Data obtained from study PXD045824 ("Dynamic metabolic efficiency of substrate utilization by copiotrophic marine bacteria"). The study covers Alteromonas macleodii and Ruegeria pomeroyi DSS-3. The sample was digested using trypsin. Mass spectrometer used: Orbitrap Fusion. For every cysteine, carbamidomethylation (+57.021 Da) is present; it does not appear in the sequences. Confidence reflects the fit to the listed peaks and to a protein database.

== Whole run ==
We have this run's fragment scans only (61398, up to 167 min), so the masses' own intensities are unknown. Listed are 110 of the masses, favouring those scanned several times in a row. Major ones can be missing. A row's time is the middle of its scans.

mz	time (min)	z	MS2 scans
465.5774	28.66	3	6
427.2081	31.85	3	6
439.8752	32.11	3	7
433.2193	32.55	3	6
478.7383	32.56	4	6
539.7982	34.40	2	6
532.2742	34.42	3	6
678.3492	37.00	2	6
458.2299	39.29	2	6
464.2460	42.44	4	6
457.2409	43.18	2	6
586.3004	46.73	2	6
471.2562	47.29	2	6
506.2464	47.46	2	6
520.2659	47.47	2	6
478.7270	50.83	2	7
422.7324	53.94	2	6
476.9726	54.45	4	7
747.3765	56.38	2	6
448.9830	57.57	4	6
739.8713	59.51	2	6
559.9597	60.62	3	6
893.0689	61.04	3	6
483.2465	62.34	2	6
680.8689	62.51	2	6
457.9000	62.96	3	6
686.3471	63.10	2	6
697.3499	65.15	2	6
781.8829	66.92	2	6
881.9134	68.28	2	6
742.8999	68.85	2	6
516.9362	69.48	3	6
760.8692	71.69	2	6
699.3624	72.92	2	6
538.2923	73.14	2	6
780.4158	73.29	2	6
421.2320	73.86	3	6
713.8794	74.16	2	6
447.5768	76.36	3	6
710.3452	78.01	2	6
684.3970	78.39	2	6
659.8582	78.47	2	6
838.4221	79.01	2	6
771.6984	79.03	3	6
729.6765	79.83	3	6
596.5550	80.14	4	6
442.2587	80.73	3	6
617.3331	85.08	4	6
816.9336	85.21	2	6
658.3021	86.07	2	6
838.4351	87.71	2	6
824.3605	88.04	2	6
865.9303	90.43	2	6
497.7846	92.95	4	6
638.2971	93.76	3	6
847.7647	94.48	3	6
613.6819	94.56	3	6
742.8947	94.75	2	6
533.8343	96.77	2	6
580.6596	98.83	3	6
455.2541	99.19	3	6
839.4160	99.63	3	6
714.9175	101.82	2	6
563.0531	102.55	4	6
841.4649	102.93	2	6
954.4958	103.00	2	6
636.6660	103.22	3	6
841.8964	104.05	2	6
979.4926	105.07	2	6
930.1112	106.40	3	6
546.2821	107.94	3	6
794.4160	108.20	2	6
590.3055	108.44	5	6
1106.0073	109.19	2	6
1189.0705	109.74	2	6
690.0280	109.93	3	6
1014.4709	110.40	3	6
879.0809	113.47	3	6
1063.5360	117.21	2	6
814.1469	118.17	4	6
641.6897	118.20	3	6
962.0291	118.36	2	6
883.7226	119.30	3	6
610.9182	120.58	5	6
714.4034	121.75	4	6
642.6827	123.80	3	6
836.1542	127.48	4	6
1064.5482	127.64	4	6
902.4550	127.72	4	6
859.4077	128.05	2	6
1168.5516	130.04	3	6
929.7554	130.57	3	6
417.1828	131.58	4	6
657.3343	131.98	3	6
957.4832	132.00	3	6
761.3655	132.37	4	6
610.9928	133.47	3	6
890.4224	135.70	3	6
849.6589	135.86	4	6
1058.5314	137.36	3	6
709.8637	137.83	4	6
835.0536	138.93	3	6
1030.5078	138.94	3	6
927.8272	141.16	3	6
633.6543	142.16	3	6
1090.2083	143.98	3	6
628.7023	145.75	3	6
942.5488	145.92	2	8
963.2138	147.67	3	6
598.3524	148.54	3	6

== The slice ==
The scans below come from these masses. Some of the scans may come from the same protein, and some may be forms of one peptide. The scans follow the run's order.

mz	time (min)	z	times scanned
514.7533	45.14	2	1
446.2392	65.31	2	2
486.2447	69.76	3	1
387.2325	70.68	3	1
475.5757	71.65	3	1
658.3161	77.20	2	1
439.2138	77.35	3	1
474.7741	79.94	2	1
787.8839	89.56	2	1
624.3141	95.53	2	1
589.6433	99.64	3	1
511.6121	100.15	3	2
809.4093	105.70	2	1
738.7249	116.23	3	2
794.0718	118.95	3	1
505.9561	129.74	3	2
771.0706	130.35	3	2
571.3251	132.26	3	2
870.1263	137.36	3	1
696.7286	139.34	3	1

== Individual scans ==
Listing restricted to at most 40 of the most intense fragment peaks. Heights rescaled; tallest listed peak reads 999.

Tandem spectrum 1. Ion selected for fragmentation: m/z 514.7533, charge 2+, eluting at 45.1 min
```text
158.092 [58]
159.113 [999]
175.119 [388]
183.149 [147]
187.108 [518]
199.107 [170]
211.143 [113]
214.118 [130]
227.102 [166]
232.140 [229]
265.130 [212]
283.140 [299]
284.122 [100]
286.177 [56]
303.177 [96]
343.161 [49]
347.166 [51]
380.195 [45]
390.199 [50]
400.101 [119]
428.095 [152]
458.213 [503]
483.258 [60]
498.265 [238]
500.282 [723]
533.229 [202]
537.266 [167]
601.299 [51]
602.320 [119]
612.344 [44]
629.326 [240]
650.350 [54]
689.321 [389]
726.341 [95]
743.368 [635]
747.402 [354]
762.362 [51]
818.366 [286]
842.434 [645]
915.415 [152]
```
Interpreted peaks:
175.119,y1 +R
232.140,y2 +G
347.166,y3 +D
533.229,y5 +GE
689.321,y7 +GV
818.366,y8 +E
915.415,y9 +P
458.213,y9^2
211.143,b2 +IP
158.092,y1-17
183.149,a2
214.118,int GVG
284.122,int PEG
343.161,int EGVG
Candidate sequences:
* IPEGVGEDGR (99%)
Protein: UDP-N-acetylmuramoyl-tripeptide--D-alanyl-D-alanine ligase (murF, Q5LU75)
Looks chimeric with: SVVNEPVER [z=2] - b2 187.108, b3 286.177, y4 500.282, y5 629.326, y6 743.368, y7 842.434

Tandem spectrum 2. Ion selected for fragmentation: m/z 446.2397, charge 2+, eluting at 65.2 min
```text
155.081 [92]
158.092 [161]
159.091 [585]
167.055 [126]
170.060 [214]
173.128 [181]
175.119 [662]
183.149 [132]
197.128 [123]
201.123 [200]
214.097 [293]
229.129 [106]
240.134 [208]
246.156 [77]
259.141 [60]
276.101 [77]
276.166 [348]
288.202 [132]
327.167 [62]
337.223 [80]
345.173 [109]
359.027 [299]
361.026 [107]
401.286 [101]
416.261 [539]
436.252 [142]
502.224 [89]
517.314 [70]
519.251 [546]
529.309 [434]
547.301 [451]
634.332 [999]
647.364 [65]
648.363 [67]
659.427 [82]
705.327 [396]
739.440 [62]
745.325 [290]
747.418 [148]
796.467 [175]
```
Interpreted peaks:
175.119,y1 +R
246.156,y2 +A
416.261,y4 +GL
547.301,y5 +M
634.332,y6 +S
747.418,y7 +L
345.173,b4
158.092,y1-17
229.129,y2-17
240.134,b3-18
327.167,b4-18
276.101,int SMG
Candidate sequences:
* GSLSMGLAR (99%)
Protein: UDP-N-acetylmuramoyl-tripeptide--D-alanyl-D-alanine ligase (murF, Q5LU75)

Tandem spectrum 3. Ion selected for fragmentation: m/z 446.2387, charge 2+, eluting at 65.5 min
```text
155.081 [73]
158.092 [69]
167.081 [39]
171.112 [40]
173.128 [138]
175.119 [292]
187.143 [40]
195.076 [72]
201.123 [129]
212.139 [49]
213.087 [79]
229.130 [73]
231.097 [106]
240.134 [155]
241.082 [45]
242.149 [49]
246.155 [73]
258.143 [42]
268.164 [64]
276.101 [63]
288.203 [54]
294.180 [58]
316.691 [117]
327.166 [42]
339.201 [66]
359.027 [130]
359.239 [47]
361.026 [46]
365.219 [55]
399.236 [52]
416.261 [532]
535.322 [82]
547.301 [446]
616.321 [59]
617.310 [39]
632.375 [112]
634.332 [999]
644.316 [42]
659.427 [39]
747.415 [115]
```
Same precursor as scan 2 and at about the same time. The peaks in common include scan 2's y1, y2, y4, y5, y6 and y7.
Interpreted peaks:
175.119,y1 +R
246.155,y2 +A
359.239,y3 +L
416.261,y4 +G
547.301,y5 +M
634.332,y6 +S
747.415,y7 +L
258.143,b3 +GSL
158.092,y1-17
229.130,y2-17
399.236,y4-17
616.321,y6-18
617.310,y6-17
240.134,b3-18
327.166,b4-18
171.112,int GL
173.128,int SL-28
201.123,int SL
242.149,int GLA
276.101,int SMG
Candidate sequences:
* GSLSMGLAR (99%)
Protein: UDP-N-acetylmuramoyl-tripeptide--D-alanyl-D-alanine ligase (murF, Q5LU75)

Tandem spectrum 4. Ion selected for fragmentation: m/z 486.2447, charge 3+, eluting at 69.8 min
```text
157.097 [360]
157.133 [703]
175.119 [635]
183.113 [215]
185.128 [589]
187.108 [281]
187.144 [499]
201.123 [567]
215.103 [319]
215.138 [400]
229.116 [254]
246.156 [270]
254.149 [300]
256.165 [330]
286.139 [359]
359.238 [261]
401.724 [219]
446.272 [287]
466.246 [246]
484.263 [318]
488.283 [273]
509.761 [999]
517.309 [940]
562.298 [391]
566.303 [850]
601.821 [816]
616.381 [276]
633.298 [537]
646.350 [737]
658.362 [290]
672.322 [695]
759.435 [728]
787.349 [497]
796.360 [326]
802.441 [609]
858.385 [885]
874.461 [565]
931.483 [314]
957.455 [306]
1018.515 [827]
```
Interpreted peaks:
175.119,y1 +R
246.156,y2 +A
484.263,y4 +TH
672.322,y6 +GM
787.349,y7 +D
858.385,y8 +A
957.455,y9 +V
215.138,b2 +LT
466.246,y4-18
254.149,b3-18
187.144,a2
286.139,int GVE
Candidate sequences:
* LTGVEVADGMTHAR (99%)
Protein: UDP-N-acetylmuramoyl-tripeptide--D-alanyl-D-alanine ligase (murF, Q5LU75)

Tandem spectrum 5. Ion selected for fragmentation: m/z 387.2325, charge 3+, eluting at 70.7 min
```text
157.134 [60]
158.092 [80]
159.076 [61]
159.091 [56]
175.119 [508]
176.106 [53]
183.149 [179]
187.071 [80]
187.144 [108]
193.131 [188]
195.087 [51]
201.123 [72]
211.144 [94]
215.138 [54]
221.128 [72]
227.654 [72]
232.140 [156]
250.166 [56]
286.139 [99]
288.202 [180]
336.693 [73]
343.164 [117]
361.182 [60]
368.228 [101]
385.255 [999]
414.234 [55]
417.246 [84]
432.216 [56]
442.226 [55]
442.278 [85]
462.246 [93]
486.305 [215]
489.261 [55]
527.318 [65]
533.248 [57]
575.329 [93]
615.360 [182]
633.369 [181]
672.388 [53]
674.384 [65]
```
Interpreted peaks:
175.119,y1 +R
288.202,y2 +I
385.255,y3 +P
193.131,y3^2
486.305,y4 +T
633.369,y5 +F
527.318,b5
674.384,b6 +F
158.092,y1-17
368.228,y3-17
615.360,y5-18
159.076,int DA-28
183.149,int PI-28
187.071,int DA
211.144,int PI
286.139,int DAV
414.234,int KDAV
Candidate sequences:
* LKDAVFTPIR (99%)
Protein: Ribonuclease T2 family protein (SPO3567, Q5LMJ6)

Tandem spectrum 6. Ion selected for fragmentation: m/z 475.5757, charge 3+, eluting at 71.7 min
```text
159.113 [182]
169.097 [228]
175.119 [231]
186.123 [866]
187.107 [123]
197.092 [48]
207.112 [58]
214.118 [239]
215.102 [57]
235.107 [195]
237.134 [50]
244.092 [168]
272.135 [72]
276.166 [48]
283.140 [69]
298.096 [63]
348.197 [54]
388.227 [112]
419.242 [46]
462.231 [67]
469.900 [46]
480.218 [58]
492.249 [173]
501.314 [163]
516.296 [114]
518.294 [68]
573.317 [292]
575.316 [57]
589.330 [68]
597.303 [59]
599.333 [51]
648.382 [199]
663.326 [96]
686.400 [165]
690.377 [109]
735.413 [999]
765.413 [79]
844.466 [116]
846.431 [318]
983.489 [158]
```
Interpreted peaks:
175.119,y1 +R
419.242,y3 +LM
516.296,y4 +P
573.317,y5 +G
686.400,y6 +I
846.431,y7 +C
983.489,y8 +H
492.249,y8^2
663.326,y11^2 +DQV
215.102,b2 +VD
597.303,y10-17^2
197.092,b2-18
187.107,a2
469.900,prec-17^3
480.218,int DQVH
Candidate sequences:
* VDQVHCIGPLMR (99%)
Protein: UDP-N-acetylmuramoyl-tripeptide--D-alanyl-D-alanine ligase (murF, Q5LU75)
Looks chimeric with: NVSFIVNR [z=2] - b2 214.118, y3 388.227, y4 501.314, y5 648.382, y6 735.413

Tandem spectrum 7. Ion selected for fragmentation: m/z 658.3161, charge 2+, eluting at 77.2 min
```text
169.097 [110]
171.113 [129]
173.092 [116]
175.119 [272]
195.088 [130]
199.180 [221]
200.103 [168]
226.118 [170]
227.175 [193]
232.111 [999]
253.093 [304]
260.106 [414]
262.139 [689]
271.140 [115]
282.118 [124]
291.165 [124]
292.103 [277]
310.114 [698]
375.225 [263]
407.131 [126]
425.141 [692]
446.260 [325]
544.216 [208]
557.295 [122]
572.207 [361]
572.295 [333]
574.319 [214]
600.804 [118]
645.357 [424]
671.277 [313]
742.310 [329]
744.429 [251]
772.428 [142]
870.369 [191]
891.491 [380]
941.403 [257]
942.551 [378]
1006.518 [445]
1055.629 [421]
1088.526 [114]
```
Interpreted peaks:
262.139,y2 +DK
375.225,y3 +L
446.260,y4 +A
574.319,y5 +Q
645.357,y6 +A
744.429,y7 +V
891.491,y8 +F
1006.518,y9 +D
572.295,y10^2 +H
600.804,y11^2 +G
310.114,b3 +DGH
425.141,b4 +D
572.207,b5 +F
671.277,b6 +V
742.310,b7 +A
870.369,b8 +Q
941.403,b9 +A
557.295,y5-17
292.103,b3-18
407.131,b4-18
282.118,a3
544.216,a5
171.113,int VA
195.088,int GH
200.103,int AQ
253.093,int HD
271.140,int AQA
Candidate sequences:
* DGHDFVAQALDK (99%)
Protein: UDP-N-acetylmuramoyl-tripeptide--D-alanyl-D-alanine ligase (murF, Q5LU75)

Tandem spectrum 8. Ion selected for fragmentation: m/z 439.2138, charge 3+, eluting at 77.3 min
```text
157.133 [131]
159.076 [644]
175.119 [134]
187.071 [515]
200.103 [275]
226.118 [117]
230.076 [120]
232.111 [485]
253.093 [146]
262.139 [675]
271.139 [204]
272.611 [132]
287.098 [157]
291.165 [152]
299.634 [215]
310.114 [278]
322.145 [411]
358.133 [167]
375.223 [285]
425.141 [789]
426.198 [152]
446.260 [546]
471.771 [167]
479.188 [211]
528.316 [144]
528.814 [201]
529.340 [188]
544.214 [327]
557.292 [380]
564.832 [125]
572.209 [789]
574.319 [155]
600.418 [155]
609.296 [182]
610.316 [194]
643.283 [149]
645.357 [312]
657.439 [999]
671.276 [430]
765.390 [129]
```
Same neutral mass as scan 7, in a different charge state and at about the same time. The peaks in common include scan 7's b4, b5, b6, y2, y3, y4, y5 and y6.
Interpreted peaks:
262.139,y2 +DK
375.223,y3 +L
446.260,y4 +A
574.319,y5 +Q
645.357,y6 +A
310.114,b3 +DGH
425.141,b4 +D
572.209,b5 +F
671.276,b6 +V
557.292,y5-17
544.214,a5
643.283,a6
271.139,int AQA
Candidate sequences:
* DGHDFVAQALDK (99%)
Protein: UDP-N-acetylmuramoyl-tripeptide--D-alanyl-D-alanine ligase (murF, Q5LU75)

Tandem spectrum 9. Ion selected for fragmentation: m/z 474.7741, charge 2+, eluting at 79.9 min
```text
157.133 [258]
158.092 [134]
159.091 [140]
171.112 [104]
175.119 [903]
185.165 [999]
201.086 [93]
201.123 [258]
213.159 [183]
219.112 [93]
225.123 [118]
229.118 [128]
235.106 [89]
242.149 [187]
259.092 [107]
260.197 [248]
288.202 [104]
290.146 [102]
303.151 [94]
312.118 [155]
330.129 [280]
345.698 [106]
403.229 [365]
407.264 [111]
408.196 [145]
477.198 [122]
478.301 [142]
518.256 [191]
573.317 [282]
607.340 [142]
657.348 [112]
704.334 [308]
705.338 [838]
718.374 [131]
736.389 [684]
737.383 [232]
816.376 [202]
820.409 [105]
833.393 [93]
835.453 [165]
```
Interpreted peaks:
260.197,y2 +LK
407.264,y3 +F
478.301,y4 +A
607.340,y5 +E
736.389,y6 +E
835.453,y7 +V
213.159,b2 +LV
718.374,y6-18
185.165,a2
312.118,int EEA-18
330.129,int EEA
477.198,int EEAF
Candidate sequences:
* LVEEAFLK (99%)
Protein: Ribonuclease T2 family protein (SPO3567, Q5LMJ6)

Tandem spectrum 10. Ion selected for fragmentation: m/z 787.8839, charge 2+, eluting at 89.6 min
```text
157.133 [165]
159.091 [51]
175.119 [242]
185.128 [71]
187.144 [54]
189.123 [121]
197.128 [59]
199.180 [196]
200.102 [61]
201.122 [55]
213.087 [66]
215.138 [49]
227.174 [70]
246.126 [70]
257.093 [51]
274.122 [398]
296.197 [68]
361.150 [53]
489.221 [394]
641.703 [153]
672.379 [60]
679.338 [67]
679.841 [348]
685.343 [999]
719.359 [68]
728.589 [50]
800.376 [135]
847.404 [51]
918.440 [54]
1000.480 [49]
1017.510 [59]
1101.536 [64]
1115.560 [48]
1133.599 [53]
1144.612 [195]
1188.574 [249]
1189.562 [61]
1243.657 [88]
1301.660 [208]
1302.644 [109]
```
Interpreted peaks:
175.119,y1 +R
489.221,y4 +PCG
685.343,y6 +PV
800.376,y7 +D
1000.480,y9 +SL
1101.536,y10 +T
1188.574,y11 +S
1301.660,y12 +L
274.122,b2 +IC
246.126,a2
197.128,int PV
201.122,int LS
213.087,int DP
Candidate sequences:
* ICLSTSLDPVPCGR (99%)
Protein: Ribonuclease T2 family protein (SPO3567, Q5LMJ6)

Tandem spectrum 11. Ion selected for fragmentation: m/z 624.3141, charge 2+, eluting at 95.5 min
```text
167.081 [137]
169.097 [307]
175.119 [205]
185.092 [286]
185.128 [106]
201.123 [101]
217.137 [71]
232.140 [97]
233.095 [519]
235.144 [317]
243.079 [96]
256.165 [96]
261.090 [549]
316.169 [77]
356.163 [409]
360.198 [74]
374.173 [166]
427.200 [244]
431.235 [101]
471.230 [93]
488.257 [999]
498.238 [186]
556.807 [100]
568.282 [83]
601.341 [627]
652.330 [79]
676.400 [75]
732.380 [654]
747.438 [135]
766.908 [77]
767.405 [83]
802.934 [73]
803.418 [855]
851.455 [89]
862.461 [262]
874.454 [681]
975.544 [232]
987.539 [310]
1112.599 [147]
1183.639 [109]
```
Interpreted peaks:
175.119,y1 +R
232.140,y2 +G
360.198,y3 +Q
431.235,y4 +A
488.257,y5 +G
601.341,y6 +L
732.380,y7 +M
803.418,y8 +A
874.454,y9 +A
987.539,y10 +L
261.090,b2 +EM
374.173,b3 +L
471.230,y5-17
243.079,b2-18
356.163,b3-18
427.200,b4-18
498.238,b5-18
233.095,a2
185.128,int LA
256.165,int LAA
316.169,int MLA
Candidate sequences:
* EMLAAMLGAQGR (99%)
Protein: UDP-N-acetylmuramoyl-tripeptide--D-alanyl-D-alanine ligase (murF, Q5LU75)

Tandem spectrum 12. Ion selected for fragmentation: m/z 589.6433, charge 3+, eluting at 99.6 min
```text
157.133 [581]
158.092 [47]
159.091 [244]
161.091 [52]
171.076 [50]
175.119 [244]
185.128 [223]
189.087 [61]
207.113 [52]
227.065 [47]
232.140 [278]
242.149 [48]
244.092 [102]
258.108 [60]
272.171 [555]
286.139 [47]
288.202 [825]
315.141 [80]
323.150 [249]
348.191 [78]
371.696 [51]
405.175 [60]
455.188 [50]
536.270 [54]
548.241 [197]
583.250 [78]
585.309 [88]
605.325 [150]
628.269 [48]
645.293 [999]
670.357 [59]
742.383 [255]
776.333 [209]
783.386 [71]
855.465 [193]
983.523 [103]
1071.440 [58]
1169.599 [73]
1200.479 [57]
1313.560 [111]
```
Interpreted peaks:
175.119,y1 +R
288.202,y2 +L
605.325,y5 +TTD
742.383,y6 +H
371.696,y6^2
855.465,y7 +L
983.523,y8 +Q
1169.599,y9 +W
585.309,y9^2
670.357,y11^2 +GL
185.128,b2 +AL
158.092,y1-17
783.386,y13-17^2
157.133,a2
242.149,int LQ
244.092,int QD
286.139,int DGL
455.188,int HTTD
159.091,imm(W)
Candidate sequences:
* ALQDGLWQLHTTDLR (99%)
Protein: tRNA (guanine-N(1)-)-methyltransferase (trmD, A0A850LD91)
Looks chimeric with: STSFLIADGVMPSNDGR [z=3] - b2 189.087, y2 232.140, b5 536.270, y5 548.241, y6 645.293, y7 776.333

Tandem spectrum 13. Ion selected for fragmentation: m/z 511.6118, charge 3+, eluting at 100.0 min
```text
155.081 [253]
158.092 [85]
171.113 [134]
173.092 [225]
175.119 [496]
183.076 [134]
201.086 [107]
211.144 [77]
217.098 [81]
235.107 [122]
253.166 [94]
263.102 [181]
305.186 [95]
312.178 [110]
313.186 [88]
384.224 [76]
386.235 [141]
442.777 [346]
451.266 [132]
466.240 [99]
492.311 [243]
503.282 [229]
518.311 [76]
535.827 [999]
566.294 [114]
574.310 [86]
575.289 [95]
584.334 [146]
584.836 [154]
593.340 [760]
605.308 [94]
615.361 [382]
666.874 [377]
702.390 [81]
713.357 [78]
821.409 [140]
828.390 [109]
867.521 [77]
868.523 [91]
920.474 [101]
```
Interpreted peaks:
175.119,y1 +R
518.311,y4 +PVF
615.361,y5 +P
386.235,y6^2 +R
442.777,y7^2 +I
492.311,y8^2 +V
535.827,y9^2 +S
593.340,y10^2 +D
666.874,y11^2 +F
702.390,y12^2 +A
201.086,b2 +EA
158.092,y1-17
867.521,y7-17
584.334,y10-18^2
183.076,b2-18
173.092,a2
235.107,int FD-28
263.102,int FD
584.836,y10-18^2 M+1
Candidate sequences:
* EAFDSVIRPPVFR (99%)
Protein: Ribonuclease T2 family protein (SPO3567, Q5LMJ6)

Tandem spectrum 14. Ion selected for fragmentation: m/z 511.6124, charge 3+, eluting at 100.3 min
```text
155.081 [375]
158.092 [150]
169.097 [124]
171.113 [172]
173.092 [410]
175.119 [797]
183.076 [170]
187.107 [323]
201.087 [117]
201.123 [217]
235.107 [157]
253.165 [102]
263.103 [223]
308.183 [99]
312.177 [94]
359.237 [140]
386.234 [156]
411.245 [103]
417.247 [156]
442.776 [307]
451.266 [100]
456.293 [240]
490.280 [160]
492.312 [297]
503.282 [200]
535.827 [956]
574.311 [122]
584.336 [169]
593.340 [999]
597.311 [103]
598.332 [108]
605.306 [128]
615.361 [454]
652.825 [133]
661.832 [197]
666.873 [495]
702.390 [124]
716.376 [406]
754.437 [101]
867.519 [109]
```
The same precursor as scan 13 and at about the same time. The peaks in common include scan 13's y5, y6^2, y7^2, y8^2, y9^2, y10^2, y11^2 and y12^2.
Interpreted peaks:
175.119,y1 +R
615.361,y5
308.183,y5^2
386.234,y6^2 +R
442.776,y7^2 +I
492.312,y8^2 +V
535.827,y9^2 +S
593.340,y10^2 +D
666.873,y11^2 +F
702.390,y12^2 +A
201.087,b2 +EA
158.092,y1-17
598.332,y5-17
754.437,y6-17
867.519,y7-17
584.336,y10-18^2
183.076,b2-18
173.092,a2
169.097,int SV-18
187.107,int SV
235.107,int FD-28
263.103,int FD
456.293,int SVIR
Candidate sequences:
* EAFDSVIRPPVFR (99%)
Protein: Ribonuclease T2 family protein (SPO3567, Q5LMJ6)

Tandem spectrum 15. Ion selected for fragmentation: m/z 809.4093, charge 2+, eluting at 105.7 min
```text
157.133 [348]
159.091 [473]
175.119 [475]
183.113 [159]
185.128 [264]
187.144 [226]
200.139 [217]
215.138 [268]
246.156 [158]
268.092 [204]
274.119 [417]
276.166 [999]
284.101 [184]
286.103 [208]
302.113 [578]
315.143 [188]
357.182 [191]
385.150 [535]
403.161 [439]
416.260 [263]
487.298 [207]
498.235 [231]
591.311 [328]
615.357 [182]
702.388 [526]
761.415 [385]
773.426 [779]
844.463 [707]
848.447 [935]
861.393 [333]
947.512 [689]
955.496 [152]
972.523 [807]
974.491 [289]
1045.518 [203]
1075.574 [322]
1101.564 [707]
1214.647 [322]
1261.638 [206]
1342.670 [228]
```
Interpreted peaks:
175.119,y1 +R
276.166,y2 +T
591.311,y5 +SID
761.415,y7 +GI
848.447,y8 +S
947.512,y9 +V
1075.574,y10 +Q
1261.638,y11 +W
185.128,b2 +AL
357.182,b4 +GD
1342.670,b13
157.133,a2
159.091,imm(W)
Candidate sequences:
* ALGDWQVSGISIDTR (90%)
Protein: UDP-N-acetylmuramoyl-tripeptide--D-alanyl-D-alanine ligase (murF, Q5LU75)
Looks chimeric with: DWTLEQAASQAGLAR [z=2] - y2 246.156, b2 302.113, b3 403.161, y4 416.260, y5 487.298, y6 615.357, y7 702.388, y8 773.426, y9 844.463, y10 972.523, y11 1101.564, y12 1214.647

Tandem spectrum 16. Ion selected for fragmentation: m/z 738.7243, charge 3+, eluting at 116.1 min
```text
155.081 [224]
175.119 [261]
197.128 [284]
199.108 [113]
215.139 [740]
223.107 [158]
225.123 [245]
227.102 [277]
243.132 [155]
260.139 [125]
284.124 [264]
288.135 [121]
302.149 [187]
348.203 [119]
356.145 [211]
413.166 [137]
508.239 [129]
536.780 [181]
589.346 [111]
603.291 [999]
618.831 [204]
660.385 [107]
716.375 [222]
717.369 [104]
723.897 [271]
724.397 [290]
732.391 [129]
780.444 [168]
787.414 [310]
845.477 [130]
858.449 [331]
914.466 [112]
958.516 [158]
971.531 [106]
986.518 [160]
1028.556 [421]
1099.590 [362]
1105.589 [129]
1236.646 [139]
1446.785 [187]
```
Interpreted peaks:
175.119,y1 +R
603.291,y5
302.149,y5^2
716.375,y6 +L
787.414,y7 +A
858.449,y8 +A
971.531,y9 +L
1028.556,y10 +G
1099.590,y11 +A
1236.646,y12 +H
618.831,y12^2
1446.785,y14 +PL
723.897,y14^2
780.444,y15^2 +L
986.518,y19^2
243.132,b2 +EL
225.123,b2-18
508.239,b5-18
215.139,a2
155.081,int GP
199.108,int PE-28
227.102,int PE
284.124,int GPE
348.203,int PLH
356.145,int PEE
413.166,int GPEE
589.346,int PLHAGL
724.397,y14^2 M+1
Candidate sequences:
* ELGPEELPLHAGLAALPAMER (99%)
Protein: UDP-N-acetylmuramoyl-tripeptide--D-alanyl-D-alanine ligase (murF, Q5LU75)

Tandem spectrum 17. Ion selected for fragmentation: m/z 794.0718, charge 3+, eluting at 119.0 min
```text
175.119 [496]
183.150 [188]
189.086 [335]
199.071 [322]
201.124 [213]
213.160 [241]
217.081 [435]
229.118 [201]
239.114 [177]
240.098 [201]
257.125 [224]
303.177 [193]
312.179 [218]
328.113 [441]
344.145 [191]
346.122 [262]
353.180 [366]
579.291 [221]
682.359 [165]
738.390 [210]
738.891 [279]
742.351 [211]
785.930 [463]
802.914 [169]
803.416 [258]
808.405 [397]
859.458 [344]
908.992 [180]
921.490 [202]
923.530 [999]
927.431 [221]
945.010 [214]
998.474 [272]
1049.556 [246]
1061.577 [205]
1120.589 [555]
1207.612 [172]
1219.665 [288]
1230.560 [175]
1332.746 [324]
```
Interpreted peaks:
175.119,y1 +R
923.530,y9
738.390,y14^2
802.914,y15^2 +E
859.458,y16^2 +I
908.992,y17^2 +V
217.081,b2 +DT
346.122,b3 +E
927.431,b17^2
199.071,b2-18
328.113,b3-18
189.086,a2
738.891,y14^2 M+1
803.416,y15^2 M+1
Candidate sequences:
* DTEFAVIEIGMNHPGEIAPLAR (90%)
Protein: UDP-N-acetylmuramoyl-tripeptide--D-alanyl-D-alanine ligase (murF, Q5LU75)

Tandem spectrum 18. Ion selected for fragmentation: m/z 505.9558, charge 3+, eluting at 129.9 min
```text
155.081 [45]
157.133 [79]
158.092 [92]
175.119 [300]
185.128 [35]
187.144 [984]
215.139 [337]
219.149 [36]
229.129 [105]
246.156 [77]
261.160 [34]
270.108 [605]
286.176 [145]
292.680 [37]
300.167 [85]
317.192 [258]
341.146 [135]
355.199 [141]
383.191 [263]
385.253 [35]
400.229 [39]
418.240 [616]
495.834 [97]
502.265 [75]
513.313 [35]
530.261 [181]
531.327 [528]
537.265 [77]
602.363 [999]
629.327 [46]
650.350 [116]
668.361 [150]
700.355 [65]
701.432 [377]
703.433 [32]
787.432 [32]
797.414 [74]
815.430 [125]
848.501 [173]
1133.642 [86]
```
Interpreted peaks:
175.119,y1 +R
246.156,y2 +A
317.192,y3 +A
418.240,y4 +T
531.327,y5 +L
602.363,y6 +A
701.432,y7 +V
848.501,y8 +F
215.139,b2 +TI
286.176,b3 +A
668.361,b7
815.430,b8 +F
158.092,y1-17
229.129,y2-17
300.167,y3-17
400.229,y4-18
513.313,y5-18
292.680,y6-18^2
537.265,b6-18
650.350,b7-18
797.414,b8-18
187.144,a2
787.432,a8
155.081,int PG
157.133,int IA-28
185.128,int IA
261.160,int LF
270.108,int PGD
341.146,int APGD
383.191,int PGDL
530.261,int PGDLF
629.327,int PGDLFV
Candidate sequences:
* TIAPGDLFVALTAAR (99%)
Protein: UDP-N-acetylmuramoyl-tripeptide--D-alanyl-D-alanine ligase (murF, Q5LU75)

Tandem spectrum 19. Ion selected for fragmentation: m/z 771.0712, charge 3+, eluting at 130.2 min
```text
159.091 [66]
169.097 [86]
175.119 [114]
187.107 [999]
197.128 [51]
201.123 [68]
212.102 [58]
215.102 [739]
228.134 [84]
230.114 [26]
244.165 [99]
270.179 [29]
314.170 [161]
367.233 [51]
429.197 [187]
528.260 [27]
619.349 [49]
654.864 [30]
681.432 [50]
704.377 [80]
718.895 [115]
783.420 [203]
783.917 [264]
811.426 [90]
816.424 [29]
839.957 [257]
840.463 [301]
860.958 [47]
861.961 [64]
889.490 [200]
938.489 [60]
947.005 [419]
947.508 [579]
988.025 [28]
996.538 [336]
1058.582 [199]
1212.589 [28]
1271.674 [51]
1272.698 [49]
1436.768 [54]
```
Interpreted peaks: -
Candidate sequences: no peptide assigned

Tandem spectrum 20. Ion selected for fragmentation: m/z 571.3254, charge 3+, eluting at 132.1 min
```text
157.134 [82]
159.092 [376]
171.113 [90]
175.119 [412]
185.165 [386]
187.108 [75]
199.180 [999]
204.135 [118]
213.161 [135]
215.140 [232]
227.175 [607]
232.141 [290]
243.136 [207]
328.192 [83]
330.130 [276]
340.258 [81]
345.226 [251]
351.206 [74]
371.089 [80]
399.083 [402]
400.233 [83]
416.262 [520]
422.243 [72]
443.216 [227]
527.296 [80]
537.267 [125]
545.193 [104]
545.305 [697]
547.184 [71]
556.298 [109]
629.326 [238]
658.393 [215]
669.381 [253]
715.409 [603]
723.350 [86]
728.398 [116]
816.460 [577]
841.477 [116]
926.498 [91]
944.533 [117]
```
Interpreted peaks:
175.119,y1 +R
232.141,y2 +G
345.226,y3 +L
416.262,y4 +A
545.305,y5 +E
658.393,y6 +L
715.409,y7 +G
816.460,y8 +T
227.175,b2 +LL
340.258,b3 +L
669.381,b6 +VDD
328.192,y3-17
527.296,y5-18
926.498,y9-18
199.180,a2
171.113,int GL
185.165,int LV-28
213.161,int LV
215.140,int LE-28
243.136,int LE
330.130,int VDD
443.216,int LVDD
Candidate sequences:
* LLLVDDVQTGLEALGR (99%)
Protein: UDP-N-acetylmuramoyl-tripeptide--D-alanyl-D-alanine ligase (murF, Q5LU75)

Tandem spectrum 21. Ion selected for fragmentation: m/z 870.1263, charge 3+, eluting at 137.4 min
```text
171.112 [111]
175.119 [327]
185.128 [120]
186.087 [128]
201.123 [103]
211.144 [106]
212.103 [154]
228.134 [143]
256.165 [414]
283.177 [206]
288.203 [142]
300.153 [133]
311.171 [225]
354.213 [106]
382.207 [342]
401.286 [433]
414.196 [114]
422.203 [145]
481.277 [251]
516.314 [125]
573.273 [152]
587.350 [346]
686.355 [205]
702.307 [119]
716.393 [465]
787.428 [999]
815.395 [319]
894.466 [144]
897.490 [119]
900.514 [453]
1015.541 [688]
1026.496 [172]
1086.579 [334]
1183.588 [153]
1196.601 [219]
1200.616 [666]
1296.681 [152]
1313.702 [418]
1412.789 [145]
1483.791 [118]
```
Interpreted peaks:
175.119,y1 +R
288.203,y2 +L
401.286,y3 +I
516.314,y4 +D
587.350,y5 +A
716.393,y6 +E
787.428,y7 +A
900.514,y8 +I
1015.541,y9 +D
1086.579,y10 +A
1200.616,y11 +N
1313.702,y12 +L
897.490,y18^2
256.165,b3 +AAI
573.273,b6 +MEG
686.355,b7 +L
815.395,b8 +E
1026.496,b11 +PGG
1196.601,b13 +VA
1183.588,y11-17
1296.681,y12-17
171.112,int GL
185.128,int AI
186.087,int NA
212.103,int PGG
228.134,int LN
300.153,int EGL
311.171,int PGGV
382.207,int PGGVA
414.196,int LNAD
481.277,int PGGVAV
Candidate sequences:
* AAIMEGLEPGGVAVLNADIAEADILR (99%)
Protein: UDP-N-acetylmuramoyl-tripeptide--D-alanyl-D-alanine ligase (murF, Q5LU75)

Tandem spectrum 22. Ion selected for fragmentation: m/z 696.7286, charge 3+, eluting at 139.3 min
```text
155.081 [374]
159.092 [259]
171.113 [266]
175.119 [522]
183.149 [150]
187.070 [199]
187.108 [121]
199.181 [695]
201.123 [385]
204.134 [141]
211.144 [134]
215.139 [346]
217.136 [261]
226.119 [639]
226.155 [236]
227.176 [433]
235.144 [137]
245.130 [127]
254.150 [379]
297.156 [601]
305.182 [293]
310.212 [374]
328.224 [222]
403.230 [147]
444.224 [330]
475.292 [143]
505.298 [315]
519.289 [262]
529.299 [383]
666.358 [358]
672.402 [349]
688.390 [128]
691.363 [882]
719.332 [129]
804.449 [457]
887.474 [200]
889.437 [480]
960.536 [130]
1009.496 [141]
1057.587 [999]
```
Interpreted peaks:
204.134,y2 +GK
305.182,y3 +T
505.298,y5 +SL
691.363,y7 +GE
804.449,y8 +L
960.536,y10 +GV
1057.587,y11 +P
529.299,y11^2
227.176,b2 +II
328.224,b3 +T
187.108,y2-17
201.123,y4-17^2
310.212,b3-18
199.181,a2
155.081,int PG
171.113,int LG
187.070,int GE
215.139,int IT
217.136,int FP-28
226.119,int PQ
245.130,int FP
254.150,int PGV
297.156,int PQA
444.224,int FPQA
475.292,int ITLF
Candidate sequences:
* IITLFPQAFPGVLGESLTGK (90%)
Protein: tRNA (guanine-N(1)-)-methyltransferase (trmD, A0A850LD91)

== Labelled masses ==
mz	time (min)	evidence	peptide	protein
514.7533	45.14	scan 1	IPEGVGEDGR	murF
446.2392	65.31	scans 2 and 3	GSLSMGLAR	murF
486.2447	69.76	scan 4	LTGVEVADGMTHAR	murF
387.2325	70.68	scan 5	LKDAVFTPIR	Ribonuclease T2 family protein (Q5LMJ6)
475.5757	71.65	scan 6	VDQVHCIGPLMR	murF
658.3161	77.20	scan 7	DGHDFVAQALDK	murF
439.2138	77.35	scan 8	DGHDFVAQALDK	murF
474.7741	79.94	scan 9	LVEEAFLK	Ribonuclease T2 family protein (Q5LMJ6)
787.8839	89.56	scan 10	ICLSTSLDPVPCGR	Ribonuclease T2 family protein (Q5LMJ6)
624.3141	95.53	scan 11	EMLAAMLGAQGR	murF
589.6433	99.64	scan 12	ALQDGLWQLHTTDLR	trmD
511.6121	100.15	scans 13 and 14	EAFDSVIRPPVFR	Ribonuclease T2 family protein (Q5LMJ6)
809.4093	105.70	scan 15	ALGDWQVSGISIDTR	murF
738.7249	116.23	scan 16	ELGPEELPLHAGLAALPAMER	murF
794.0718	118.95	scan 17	DTEFAVIEIGMNHPGEIAPLAR	murF
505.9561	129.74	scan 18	TIAPGDLFVALTAAR	murF
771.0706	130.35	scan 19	no label	-
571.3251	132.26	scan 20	LLLVDDVQTGLEALGR	murF
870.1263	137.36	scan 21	AAIMEGLEPGGVAVLNADIAEADILR	murF
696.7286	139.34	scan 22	IITLFPQAFPGVLGESLTGK	trmD

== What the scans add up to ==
- Scans 1, 2, 3, 4, 6, 7, 8, 11, 15, 16, 17, 18, 20 and 21: 12 peptides of UDP-N-acetylmuramoyl-tripeptide--D-alanyl-D-alanine ligase (murF, Q5LU75). These scans cover residues 17-58, 68-93, 117-128, 152-173, 204-229, 249-262, 366-398 and 437-445 of its 464 residues.
- Scans 5, 9, 10, 13 and 14: 4 peptides of Ribonuclease T2 family protein (SPO3567, Q5LMJ6). These scans cover residues 124-136, 148-155, 179-192 and 200-209 of its 209 residues.
- Scans 12 and 22: 2 peptides of tRNA (guanine-N(1)-)-methyltransferase (trmD, A0A850LD91). These scans cover residues 38-72 of its 266 residues.